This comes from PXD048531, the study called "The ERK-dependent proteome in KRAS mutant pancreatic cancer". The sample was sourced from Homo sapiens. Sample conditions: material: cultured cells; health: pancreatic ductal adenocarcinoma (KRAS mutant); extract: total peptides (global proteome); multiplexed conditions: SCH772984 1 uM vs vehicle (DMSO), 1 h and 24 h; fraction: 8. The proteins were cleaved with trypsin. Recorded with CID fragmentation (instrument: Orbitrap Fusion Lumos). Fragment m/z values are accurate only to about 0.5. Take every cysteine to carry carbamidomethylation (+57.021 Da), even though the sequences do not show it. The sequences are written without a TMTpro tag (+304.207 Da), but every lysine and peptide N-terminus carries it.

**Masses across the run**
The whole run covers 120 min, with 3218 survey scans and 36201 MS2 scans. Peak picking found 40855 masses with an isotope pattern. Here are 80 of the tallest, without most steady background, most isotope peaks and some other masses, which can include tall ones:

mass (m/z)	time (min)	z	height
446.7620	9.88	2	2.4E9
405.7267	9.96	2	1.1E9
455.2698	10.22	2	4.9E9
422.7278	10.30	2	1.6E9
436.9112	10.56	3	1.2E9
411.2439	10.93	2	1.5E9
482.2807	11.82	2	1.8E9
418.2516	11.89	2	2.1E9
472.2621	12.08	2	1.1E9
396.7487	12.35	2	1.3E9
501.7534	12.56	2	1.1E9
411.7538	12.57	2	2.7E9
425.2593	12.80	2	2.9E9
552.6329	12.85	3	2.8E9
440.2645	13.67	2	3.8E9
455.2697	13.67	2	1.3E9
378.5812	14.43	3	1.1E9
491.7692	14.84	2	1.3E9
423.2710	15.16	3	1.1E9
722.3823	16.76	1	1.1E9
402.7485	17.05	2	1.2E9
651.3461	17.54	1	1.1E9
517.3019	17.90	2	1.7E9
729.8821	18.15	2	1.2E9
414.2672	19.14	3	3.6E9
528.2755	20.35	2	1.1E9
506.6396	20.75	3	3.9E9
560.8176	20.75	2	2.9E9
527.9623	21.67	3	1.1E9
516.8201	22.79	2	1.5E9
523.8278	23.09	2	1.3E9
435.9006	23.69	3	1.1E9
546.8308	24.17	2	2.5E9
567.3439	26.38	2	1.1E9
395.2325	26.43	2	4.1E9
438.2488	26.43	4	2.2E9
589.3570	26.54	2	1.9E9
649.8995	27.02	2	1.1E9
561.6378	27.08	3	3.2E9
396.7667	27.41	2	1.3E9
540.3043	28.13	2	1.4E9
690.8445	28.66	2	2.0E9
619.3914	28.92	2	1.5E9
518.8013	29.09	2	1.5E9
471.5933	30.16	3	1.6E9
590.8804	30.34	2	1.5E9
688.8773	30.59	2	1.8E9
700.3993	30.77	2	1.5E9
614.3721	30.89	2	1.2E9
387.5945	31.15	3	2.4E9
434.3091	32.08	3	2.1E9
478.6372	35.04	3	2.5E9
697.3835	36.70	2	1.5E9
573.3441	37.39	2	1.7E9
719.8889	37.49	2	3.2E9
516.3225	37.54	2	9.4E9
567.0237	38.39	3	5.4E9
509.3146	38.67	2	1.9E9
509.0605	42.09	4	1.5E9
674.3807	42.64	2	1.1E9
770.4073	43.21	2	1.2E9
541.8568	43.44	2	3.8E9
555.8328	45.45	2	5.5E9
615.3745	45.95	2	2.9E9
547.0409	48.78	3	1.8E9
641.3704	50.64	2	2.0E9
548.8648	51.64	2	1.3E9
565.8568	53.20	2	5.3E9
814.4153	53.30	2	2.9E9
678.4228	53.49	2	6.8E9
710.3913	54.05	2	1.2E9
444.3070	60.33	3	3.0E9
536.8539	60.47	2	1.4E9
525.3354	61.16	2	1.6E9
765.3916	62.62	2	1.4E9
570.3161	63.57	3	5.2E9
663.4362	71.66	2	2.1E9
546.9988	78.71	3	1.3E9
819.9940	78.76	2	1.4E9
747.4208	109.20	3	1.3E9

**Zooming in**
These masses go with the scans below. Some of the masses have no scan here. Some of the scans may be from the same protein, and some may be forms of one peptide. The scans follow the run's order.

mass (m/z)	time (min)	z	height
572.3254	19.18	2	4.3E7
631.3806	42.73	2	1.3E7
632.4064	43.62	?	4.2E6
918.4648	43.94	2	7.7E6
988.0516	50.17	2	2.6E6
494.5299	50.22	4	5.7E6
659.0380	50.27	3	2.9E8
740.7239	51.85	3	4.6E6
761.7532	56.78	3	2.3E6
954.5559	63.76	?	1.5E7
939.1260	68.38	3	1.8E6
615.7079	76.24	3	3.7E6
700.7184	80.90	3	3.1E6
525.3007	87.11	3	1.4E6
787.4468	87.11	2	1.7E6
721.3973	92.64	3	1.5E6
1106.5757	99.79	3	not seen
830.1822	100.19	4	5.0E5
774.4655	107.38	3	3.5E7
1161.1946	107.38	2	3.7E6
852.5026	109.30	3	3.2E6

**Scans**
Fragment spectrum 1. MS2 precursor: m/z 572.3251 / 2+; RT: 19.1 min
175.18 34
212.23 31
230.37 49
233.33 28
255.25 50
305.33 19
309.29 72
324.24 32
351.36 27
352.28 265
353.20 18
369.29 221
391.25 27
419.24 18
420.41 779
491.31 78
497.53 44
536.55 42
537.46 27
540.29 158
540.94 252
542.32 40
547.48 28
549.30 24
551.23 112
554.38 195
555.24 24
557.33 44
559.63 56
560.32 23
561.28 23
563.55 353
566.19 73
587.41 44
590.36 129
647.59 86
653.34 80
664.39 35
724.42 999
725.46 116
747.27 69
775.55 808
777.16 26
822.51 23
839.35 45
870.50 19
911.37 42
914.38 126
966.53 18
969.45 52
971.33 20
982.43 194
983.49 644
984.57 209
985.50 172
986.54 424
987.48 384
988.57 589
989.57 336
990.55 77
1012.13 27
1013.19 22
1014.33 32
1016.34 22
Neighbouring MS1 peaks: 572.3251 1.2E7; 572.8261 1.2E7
Candidate: DAVGQPPR [99%]
Explained peaks: y1 175.18; y2-NH3 255.25; y3-H2O 351.36; y3-NH3 352.28; y3-NH3 isotope 353.20; y3 369.29; b1 420.41; b2 491.31; y4 497.53; y5 554.38; y5 isotope 555.24; parent-H2O 2+ 563.55; b3 590.36; b4 647.59; y6 653.34; y7 724.42; y7 isotope 725.46; b5 775.55; b7 969.45

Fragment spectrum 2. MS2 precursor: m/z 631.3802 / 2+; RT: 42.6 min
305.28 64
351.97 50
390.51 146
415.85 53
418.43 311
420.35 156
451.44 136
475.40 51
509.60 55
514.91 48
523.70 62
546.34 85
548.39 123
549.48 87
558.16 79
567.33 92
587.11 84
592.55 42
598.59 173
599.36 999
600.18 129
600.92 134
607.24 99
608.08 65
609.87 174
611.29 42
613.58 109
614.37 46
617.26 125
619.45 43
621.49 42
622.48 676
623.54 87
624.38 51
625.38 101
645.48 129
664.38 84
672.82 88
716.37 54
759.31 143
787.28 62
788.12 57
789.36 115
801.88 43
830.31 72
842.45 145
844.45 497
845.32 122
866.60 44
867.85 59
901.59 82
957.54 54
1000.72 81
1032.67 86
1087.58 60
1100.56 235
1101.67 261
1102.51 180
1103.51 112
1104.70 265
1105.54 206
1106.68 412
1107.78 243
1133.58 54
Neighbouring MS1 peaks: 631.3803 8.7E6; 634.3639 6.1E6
Candidate: IGAVGQAVSR [99%]
Explained peaks: a1 390.51; b1 418.43; b2 475.40; b3 546.34; y6 617.26; parent-H2O 2+ 622.48; b4 645.48; y7 716.37; y8 787.28; y9 844.45; y9 isotope 845.32; b7 901.59; b8 1000.72; b9 1087.58

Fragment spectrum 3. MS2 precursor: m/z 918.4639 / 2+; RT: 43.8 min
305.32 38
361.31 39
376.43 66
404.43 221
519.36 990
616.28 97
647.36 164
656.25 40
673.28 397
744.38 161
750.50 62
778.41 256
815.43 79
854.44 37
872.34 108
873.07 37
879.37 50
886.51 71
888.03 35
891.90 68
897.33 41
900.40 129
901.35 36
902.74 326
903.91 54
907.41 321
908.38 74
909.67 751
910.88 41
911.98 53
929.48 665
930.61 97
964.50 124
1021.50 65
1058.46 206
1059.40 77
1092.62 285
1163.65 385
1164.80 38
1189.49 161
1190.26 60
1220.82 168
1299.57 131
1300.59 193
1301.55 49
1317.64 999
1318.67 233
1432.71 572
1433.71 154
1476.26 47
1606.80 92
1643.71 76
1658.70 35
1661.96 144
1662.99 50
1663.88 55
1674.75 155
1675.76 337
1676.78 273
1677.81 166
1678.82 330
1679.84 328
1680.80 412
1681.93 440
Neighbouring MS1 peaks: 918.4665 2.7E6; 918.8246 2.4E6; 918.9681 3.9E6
Candidate: VDQMEGGAAGPSASVR [99%]
Explained peaks: y3 361.31; a1 376.43; b1 404.43; y5 or b2 519.36; y6 616.28; b3 647.36; y7-NH3 656.25; y7 673.28; y8 744.38; a4 750.50; b4 778.41; y9 815.43; y10-H2O 854.44; y10 872.34; a5 879.37; b5 907.41; b5 isotope 908.38; parent-H2O 2+ 909.67; y11 929.48; y11 isotope 930.61; b6 964.50; b7 1021.50; y12 1058.46; y12 isotope 1059.40; b8 1092.62; b9 1163.65; b9 isotope 1164.80; y13 1189.49; b10 1220.82; b11-H2O or y14-H2O 1299.57; b11-NH3 or y14-NH3 1300.59; y14 1317.64; y14 isotope 1318.67; y15 1432.71; y15 isotope 1433.71; b15-H2O 1643.71; b15 1661.96; b15 isotope 1662.99

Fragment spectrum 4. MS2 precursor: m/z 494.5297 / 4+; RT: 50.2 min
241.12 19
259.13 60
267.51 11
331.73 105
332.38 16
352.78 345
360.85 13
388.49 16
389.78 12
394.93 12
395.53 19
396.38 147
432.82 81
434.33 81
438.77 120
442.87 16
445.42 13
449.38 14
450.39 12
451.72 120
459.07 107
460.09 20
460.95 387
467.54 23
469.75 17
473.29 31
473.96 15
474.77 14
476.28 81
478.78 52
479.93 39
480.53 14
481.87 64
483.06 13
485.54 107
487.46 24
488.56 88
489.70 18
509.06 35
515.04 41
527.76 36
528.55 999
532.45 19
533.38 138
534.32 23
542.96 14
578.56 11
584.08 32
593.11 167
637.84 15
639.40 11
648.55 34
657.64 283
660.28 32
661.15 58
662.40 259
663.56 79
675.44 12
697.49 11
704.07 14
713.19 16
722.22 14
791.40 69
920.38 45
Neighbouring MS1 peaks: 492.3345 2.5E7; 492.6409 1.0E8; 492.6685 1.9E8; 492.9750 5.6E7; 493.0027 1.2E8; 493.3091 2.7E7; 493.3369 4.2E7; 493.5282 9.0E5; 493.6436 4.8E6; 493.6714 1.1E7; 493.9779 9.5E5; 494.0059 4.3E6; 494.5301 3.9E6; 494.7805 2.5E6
Candidate: EVEEEPGIHSLK [99%]
Explained peaks: b3 2+ 331.73; y7 3+ 352.78; b4 2+ 396.38; b1 434.33; y9 3+ 438.77; b5 2+ 460.95; y7 2+ 528.55; b2 533.38; b2 isotope 534.32; y8-H2O 2+ 584.08; y8 2+ 593.11; y9-H2O 2+ 648.55; y9 2+ 657.64; b3 662.40; b3 isotope 663.56; b4 791.40; b5 920.38

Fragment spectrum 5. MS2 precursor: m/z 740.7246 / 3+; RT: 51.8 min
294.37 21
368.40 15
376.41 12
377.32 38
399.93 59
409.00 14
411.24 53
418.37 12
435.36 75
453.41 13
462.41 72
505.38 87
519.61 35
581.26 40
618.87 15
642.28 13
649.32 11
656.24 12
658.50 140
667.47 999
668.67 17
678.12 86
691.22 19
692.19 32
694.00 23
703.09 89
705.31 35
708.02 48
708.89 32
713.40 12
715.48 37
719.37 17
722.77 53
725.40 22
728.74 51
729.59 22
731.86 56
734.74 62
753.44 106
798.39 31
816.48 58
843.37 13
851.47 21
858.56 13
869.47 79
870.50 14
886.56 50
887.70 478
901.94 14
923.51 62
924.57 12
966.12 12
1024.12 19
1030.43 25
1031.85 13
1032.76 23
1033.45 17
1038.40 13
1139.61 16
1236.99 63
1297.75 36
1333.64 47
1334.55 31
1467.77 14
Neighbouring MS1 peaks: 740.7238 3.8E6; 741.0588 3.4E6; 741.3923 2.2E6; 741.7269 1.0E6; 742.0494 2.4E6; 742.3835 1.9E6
Candidate: AEPLTAPPTN[Deamidated]GLPHTQDR [99%]
Explained peaks: y6 2+ 377.32; y8 2+ 462.41; b2 505.38; y12-H2O 2+ 658.50; y12 2+ 667.47; b11 2+ 678.12; y13-H2O 2+ 694.00; y13 2+ 703.09; b4 715.48; y6 753.44; b5 816.48; b14 2+ 851.47; b6-H2O 869.47; b6-H2O isotope 870.50; b6 887.70; y8 923.51; y8 isotope 924.57; y10 1139.61; b10 1297.75; y12 1333.64; y12 isotope 1334.55

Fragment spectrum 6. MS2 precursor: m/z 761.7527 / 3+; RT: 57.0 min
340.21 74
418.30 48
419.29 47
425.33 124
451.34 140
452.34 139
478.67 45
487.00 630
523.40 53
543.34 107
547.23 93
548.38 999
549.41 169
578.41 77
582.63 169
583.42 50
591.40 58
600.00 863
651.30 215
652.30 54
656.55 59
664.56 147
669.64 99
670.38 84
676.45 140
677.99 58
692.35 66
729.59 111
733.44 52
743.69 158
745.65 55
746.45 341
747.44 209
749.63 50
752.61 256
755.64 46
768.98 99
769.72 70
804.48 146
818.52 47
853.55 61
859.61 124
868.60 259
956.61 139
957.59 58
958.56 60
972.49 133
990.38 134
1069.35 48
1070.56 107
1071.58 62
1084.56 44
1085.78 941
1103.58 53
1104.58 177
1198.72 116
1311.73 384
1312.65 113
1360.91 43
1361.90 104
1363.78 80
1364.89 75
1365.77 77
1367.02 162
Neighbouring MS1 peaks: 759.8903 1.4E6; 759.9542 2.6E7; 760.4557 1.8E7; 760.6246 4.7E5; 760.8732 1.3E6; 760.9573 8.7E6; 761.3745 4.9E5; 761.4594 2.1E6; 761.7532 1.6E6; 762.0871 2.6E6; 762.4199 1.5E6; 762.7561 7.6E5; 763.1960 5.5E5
Candidate: EGSPAPLEPEPGAAQPK [99%]
Explained peaks: y1 451.34; y7 2+ 487.00; b8 2+ 543.34; y2 548.38; y2 isotope 549.41; b3 578.41; y9 2+ 600.00; b10 2+ 656.55; y10 2+ 664.56; y3 676.45; b12 2+ 733.44; b5 746.45; b13 2+ 768.98; y12 2+ 769.72; b14 2+ 804.48; y5 818.52; y14 2+ 853.55; b15-H2O 2+ 859.61; b15 2+ 868.60; b7 956.61; b7 isotope 957.59; y7 972.49; b8 1085.78; y9 1198.72; b10 1311.73; b10 isotope 1312.65

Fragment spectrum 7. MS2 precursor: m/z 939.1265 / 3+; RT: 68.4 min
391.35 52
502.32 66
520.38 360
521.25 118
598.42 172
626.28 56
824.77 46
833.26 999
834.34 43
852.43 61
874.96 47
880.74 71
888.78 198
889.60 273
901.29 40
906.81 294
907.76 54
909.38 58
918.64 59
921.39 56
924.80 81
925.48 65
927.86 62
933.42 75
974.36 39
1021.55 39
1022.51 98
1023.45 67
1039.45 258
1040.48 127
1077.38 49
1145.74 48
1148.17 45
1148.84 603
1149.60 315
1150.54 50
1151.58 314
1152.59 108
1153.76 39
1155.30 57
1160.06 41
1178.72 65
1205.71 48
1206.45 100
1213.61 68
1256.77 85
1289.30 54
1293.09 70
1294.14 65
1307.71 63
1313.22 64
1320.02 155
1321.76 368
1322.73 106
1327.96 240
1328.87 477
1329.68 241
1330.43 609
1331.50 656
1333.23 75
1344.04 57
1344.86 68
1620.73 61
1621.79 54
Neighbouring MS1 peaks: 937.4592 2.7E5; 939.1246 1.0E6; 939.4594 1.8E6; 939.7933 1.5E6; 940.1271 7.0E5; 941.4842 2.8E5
Candidate: TTCGQGLEGPWERPPPLDESER [99%]
Explained peaks: y3 391.35; y4-H2O 502.32; y4 520.38; y4 isotope 521.25; y10 2+ 598.42; y14 2+ 833.26; b5 852.43; b6 909.38; y8-NH3 925.48; y9-H2O 1021.55; b7 1022.51; b7 isotope 1023.45; y9 1039.45; y9 isotope 1040.48; b18 2+ 1148.84; b8 1151.58; b8 isotope 1152.59; y20 2+ 1155.30; y21 2+ 1205.71; b20 2+ 1256.77; b12 1620.73; b12 isotope 1621.79

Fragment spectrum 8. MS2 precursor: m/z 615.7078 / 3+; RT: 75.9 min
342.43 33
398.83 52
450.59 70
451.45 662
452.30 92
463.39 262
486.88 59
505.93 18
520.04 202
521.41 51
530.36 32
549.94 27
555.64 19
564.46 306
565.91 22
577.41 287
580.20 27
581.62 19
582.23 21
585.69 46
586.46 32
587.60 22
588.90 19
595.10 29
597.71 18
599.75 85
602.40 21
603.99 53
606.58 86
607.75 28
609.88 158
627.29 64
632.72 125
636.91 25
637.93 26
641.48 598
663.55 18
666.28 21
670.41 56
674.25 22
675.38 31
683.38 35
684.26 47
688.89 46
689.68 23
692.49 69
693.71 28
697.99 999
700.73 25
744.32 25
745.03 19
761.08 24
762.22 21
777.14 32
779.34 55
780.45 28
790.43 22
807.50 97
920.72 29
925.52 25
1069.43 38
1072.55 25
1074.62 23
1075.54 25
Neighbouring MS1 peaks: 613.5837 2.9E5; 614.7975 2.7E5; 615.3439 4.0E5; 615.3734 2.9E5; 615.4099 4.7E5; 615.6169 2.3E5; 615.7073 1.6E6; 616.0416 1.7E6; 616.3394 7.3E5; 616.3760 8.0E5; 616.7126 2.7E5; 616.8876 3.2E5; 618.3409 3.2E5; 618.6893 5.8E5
Candidate: HLQLELDQLK [99%]
Explained peaks: y1 451.45; y1 isotope 452.30; b5 2+ 463.39; b6 2+ 520.04; y2 564.46; b7 2+ 577.41; parent-H2O 3+ 609.88; b8 2+ 641.48; b3 683.38; y3 692.49; b9 2+ 697.99; y4 807.50; y5 920.72; b5 925.52

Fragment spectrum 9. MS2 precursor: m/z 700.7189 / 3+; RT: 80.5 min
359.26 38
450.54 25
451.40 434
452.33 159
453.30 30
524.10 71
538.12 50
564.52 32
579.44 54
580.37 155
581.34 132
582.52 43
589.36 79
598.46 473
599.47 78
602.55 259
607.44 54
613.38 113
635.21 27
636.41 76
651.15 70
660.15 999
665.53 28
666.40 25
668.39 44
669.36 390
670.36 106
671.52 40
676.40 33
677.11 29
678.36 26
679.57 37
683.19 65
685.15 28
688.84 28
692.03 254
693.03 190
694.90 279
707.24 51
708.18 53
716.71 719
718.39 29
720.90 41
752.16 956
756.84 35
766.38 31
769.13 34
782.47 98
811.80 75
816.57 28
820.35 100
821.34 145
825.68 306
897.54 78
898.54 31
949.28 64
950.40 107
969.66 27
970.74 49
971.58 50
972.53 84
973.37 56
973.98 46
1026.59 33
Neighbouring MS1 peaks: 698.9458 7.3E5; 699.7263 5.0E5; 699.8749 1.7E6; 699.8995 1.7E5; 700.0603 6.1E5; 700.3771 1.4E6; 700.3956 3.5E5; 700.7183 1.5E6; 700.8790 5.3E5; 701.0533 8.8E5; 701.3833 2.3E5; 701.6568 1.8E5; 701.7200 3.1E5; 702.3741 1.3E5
Candidate: FHAGPPYEDIAFK [99%]
Explained peaks: y1 451.40; y2-H2O 580.37; b2 589.36; y2 598.46; y2 isotope 599.47; b8 2+ 602.55; b9 2+ 660.15; y3 669.36; y3 isotope 670.36; parent-H2O 3+ 694.90; b10 2+ 716.71; y10 2+ 720.90; b11 2+ 752.16; y4 782.47; b12 2+ 825.68; y5 897.54; y5 isotope 898.54; y6 1026.59

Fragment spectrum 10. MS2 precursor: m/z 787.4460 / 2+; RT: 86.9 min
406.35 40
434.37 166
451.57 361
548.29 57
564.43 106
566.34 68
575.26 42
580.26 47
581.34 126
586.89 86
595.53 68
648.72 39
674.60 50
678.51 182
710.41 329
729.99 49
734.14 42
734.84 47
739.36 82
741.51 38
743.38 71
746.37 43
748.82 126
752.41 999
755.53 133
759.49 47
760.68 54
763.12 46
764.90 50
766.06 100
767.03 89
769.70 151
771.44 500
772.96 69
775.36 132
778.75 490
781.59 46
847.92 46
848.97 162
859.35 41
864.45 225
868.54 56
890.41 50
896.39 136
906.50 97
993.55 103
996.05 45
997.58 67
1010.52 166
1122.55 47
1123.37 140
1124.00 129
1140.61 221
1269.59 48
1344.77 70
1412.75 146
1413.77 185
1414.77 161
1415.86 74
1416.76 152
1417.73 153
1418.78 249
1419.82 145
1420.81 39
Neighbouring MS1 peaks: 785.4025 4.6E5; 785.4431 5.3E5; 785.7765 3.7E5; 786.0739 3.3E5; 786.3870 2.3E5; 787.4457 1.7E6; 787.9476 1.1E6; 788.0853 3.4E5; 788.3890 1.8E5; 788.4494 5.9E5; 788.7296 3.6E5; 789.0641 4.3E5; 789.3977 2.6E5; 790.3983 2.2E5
Candidate: EFEWNLK [99%]
Explained peaks: a1 406.35; b1 434.37; y1 451.57; y2 564.43; b2 581.34; y3 678.51; b3 710.41; parent-H2O 2+ 778.75; y4 864.45; a4 868.54; b4 896.39; y5 or b5-NH3 993.55; b5 1010.52; y6-H2O 1122.55; y6 1140.61

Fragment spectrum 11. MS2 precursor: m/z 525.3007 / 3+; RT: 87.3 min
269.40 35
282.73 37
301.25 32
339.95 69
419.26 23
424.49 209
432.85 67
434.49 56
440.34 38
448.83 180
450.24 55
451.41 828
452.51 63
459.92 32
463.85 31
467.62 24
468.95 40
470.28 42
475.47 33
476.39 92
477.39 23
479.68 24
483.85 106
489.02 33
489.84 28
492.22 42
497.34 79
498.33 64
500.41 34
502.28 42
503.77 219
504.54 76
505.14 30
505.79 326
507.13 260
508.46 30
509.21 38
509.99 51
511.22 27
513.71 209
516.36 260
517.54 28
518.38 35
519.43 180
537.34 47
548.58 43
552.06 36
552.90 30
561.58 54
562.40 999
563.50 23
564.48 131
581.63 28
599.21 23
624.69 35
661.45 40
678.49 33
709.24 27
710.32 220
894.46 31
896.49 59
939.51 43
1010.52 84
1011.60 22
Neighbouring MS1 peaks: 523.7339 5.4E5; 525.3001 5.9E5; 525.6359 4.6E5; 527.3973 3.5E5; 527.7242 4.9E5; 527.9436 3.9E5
The same neutral mass as scan 10, at another charge and at about the same time. The peaks in common include that scan's b3, b4, b5, y1, y2 and y3.
Candidate: EFEWNLK [99%]
Explained peaks: y4-NH3 2+ 424.49; y4 2+ 432.85; b4 2+ 448.83; y1 451.41; y1 isotope 452.51; b5 2+ 505.79; parent-H2O 3+ 519.43; b6 2+ 562.40; y2 564.48; y3-NH3 661.45; y3 678.49; b3 710.32; b4 896.49; b5 1010.52; b5 isotope 1011.60

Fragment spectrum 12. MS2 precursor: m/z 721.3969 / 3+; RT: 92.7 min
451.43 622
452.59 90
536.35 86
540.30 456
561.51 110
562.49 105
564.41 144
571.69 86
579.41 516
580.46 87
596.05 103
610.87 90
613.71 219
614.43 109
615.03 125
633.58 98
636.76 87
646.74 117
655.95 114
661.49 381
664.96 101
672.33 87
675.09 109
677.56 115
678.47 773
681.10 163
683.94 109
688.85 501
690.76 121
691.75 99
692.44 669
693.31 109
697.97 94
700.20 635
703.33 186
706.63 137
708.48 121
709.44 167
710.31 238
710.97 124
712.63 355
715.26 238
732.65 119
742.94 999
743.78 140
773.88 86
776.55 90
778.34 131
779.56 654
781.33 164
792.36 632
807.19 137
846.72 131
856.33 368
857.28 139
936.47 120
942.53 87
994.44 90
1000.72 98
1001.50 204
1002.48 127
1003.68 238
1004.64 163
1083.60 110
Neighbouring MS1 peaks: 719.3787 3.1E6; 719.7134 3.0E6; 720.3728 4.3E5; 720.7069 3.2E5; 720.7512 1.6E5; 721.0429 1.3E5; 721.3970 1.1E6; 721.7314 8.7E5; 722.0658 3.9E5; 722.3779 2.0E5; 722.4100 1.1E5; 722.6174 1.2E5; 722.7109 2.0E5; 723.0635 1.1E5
Candidate: FVLDYHFEEVQK [99%]
Explained peaks: y1 451.43; y1 isotope 452.59; b6 2+ 540.30; y2 579.41; y2 isotope 580.46; y7 2+ 610.87; y3 678.47; y8 2+ 692.44; b9 2+ 742.94; b4 779.56; b10 2+ 792.36; y11 2+ or b11 2+ 856.33; y5 936.47; b5 942.53; y6 1083.60

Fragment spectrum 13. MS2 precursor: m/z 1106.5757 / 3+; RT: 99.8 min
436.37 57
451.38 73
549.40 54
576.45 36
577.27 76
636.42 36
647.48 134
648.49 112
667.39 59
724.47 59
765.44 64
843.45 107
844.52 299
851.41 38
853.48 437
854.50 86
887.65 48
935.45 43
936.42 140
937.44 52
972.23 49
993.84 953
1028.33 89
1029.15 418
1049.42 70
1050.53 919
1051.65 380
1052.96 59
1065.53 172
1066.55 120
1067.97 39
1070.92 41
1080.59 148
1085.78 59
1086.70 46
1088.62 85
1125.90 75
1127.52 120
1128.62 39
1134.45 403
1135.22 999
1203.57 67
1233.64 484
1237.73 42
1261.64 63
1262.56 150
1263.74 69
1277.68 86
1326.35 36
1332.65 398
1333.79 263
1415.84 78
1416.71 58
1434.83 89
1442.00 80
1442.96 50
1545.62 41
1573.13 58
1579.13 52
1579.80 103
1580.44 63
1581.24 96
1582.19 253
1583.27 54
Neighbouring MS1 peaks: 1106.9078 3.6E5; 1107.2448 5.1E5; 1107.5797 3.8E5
Candidate: MISEGLDPDLLERPDAPVPDGESEK [99%]
Explained peaks: b1 436.37; y1 451.38; b2 549.40; b3 636.42; y3 667.39; b4 765.44; y5 853.48; y5 isotope 854.50; b13 2+ 887.65; b6 935.45; b14 2+ 936.42; y15 2+ 972.23; b15 2+ 993.84; b16 2+ 1029.15; b7 1050.53; b7 isotope 1051.65; y7 1065.53; y7 isotope 1066.55; b18 2+ 1127.52; y18 2+ 1134.45; b9 1262.56; b9 isotope 1263.74; b22 2+ 1326.35; y10 1332.65; y10 isotope 1333.79; y24 2+ 1442.00

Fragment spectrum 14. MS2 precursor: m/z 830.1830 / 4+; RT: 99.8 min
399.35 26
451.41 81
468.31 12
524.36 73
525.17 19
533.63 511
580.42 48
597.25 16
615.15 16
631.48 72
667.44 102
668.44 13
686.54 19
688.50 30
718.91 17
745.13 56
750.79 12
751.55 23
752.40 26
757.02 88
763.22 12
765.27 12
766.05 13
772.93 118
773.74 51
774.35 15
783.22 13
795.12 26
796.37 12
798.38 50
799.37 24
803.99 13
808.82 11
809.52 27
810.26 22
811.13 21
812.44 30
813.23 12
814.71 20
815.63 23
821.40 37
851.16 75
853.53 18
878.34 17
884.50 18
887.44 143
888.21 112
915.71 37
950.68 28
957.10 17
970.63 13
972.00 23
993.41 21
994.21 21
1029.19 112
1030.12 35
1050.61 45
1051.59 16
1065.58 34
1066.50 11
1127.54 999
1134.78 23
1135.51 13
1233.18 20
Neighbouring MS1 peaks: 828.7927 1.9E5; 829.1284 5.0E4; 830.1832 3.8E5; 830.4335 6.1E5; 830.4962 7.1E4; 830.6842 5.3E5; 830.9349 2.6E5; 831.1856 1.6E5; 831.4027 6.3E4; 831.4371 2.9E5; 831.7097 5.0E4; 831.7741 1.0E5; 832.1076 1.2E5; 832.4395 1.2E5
The same neutral mass as scan 13, in a different charge state and at about the same time. Shared peaks include that scan's b13 2+, b16 2+, b18 2+, y1, y3, y7, y15 2+ and y18 2+.
Candidate: MISEGLDPDLLERPDAPVPDGESEK [99%]
Explained peaks: y1 451.41; y7 2+ 533.63; y2 580.42; y9 2+ 631.48; y3 667.44; y3 isotope 668.44; y18 3+ 757.02; y12 2+ 772.93; b12 2+ 809.52; y13 2+ 851.16; b13 2+ 887.44; y14 2+ 915.71; y15 2+ 972.00; b16 2+ 1029.19; b7 1050.61; b7 isotope 1051.59; y7 1065.58; y7 isotope 1066.50; b18 2+ 1127.54; y18 2+ 1134.78; b20 2+ 1233.18

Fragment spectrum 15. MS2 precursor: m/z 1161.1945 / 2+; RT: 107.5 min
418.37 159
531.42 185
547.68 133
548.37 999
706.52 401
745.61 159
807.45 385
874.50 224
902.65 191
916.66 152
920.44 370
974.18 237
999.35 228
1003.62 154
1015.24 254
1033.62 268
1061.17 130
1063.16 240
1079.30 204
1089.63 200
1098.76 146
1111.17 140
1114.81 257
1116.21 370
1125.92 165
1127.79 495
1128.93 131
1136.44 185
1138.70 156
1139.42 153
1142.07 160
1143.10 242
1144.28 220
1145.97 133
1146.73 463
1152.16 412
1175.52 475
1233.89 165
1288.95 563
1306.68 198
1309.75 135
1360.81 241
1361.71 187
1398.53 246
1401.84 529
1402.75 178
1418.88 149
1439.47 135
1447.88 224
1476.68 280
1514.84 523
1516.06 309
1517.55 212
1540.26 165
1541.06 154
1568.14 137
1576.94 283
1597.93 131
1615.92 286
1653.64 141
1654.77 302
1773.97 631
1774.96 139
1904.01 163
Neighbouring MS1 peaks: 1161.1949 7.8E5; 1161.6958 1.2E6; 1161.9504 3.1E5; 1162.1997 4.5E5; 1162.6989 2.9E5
Candidate: IITLEEGDIILTGTPK [99%]
Explained peaks: b1 418.37; b2 531.42; y2 548.37; y4 706.52; b4 745.61; y5 807.45; b5 874.50; y6 920.44; b6 1003.62; y7 1033.62; y8 1146.73; parent-H2O 2+ 1152.16; b8 1175.52; b10 1401.84; b10 isotope 1402.75; y11 1447.88; b11 1514.84; y12 1576.94; b12-H2O 1597.93; b12 1615.92; b14 1773.97; b14 isotope 1774.96; y15 1904.01

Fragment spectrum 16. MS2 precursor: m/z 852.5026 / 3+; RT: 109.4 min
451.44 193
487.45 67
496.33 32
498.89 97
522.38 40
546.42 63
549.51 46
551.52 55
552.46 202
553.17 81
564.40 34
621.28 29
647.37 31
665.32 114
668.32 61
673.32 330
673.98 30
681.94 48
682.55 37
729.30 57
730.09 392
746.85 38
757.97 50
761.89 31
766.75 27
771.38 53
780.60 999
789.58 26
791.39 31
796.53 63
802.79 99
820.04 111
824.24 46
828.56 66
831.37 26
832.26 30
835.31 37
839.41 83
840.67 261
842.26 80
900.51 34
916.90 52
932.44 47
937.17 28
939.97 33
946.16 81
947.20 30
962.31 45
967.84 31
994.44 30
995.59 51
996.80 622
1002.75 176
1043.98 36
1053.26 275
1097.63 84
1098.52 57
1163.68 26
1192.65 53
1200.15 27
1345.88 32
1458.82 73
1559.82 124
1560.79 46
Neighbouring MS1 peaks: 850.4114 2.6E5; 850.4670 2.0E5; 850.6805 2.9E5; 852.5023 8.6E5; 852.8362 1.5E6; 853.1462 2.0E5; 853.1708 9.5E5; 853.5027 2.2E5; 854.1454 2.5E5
Candidate: QQTESLLQLLTPAYITK [99%]
Explained peaks: y1 451.44; y6 2+ 498.89; y7 2+ 549.51; y2 552.46; y3-H2O 647.37; y3 665.32; b9 2+ 673.32; b10 2+ 730.09; b11 2+ 780.60; b4 791.39; b12-H2O 2+ 820.04; y4 828.56; y12 2+ 839.41; b14 2+ 946.16; y6 996.80; b15 2+ 1002.75; b16 2+ or y16-H2O 2+ 1053.26; y7 1097.63; y7 isotope 1098.52; b9 1345.88; b10 1458.82; b11 1559.82; b11 isotope 1560.79

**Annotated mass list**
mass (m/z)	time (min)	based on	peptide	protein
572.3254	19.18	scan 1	DAVGQPPR	SUN1
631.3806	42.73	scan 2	IGAVGQAVSR	SUN1
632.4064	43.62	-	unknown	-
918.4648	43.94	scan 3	VDQMEGGAAGPSASVR	SUN1
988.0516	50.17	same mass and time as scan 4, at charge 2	EVEEEPGIHSLK	HYOU1
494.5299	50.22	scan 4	EVEEEPGIHSLK	HYOU1
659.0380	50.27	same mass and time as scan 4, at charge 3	EVEEEPGIHSLK	HYOU1
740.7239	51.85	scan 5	AEPLTAPPTN[Deamidated]GLPHTQDR	NHSL3
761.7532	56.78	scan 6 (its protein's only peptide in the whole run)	EGSPAPLEPEPGAAQPK	FOXK2 (rests on one peptide)
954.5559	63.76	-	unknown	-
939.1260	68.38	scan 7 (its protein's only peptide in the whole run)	TTCGQGLEGPWERPPPLDESER	PPP1R1B (rests on one peptide)
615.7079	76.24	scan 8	HLQLELDQLK	SUN1
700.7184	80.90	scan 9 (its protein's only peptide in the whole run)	FHAGPPYEDIAFK	CACTIN (rests on one peptide)
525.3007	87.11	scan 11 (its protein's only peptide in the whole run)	EFEWNLK	YTHDF1 (rests on one peptide)
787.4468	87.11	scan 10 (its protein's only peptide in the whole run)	EFEWNLK	YTHDF1 (rests on one peptide)
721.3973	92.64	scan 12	FVLDYHFEEVQK	CPNE2
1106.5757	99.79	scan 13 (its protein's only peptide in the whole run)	MISEGLDPDLLERPDAPVPDGESEK	WASHC3 (rests on one peptide)
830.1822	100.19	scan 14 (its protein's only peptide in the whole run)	MISEGLDPDLLERPDAPVPDGESEK	WASHC3 (rests on one peptide)
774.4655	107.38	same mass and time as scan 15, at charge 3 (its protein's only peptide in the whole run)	IITLEEGDIILTGTPK	FAHD1 (rests on one peptide)
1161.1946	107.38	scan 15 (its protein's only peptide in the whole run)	IITLEEGDIILTGTPK	FAHD1 (rests on one peptide)
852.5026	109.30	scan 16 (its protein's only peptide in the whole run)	QQTESLLQLLTPAYITK	SENP8 (rests on one peptide)

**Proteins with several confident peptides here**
- Scans 1, 2, 3 and 8: 4 peptides of SUN domain-containing protein 1 (SUN1, O94901). These scans cover residues 230-239, 397-420 and 477-486 of its 785 residues.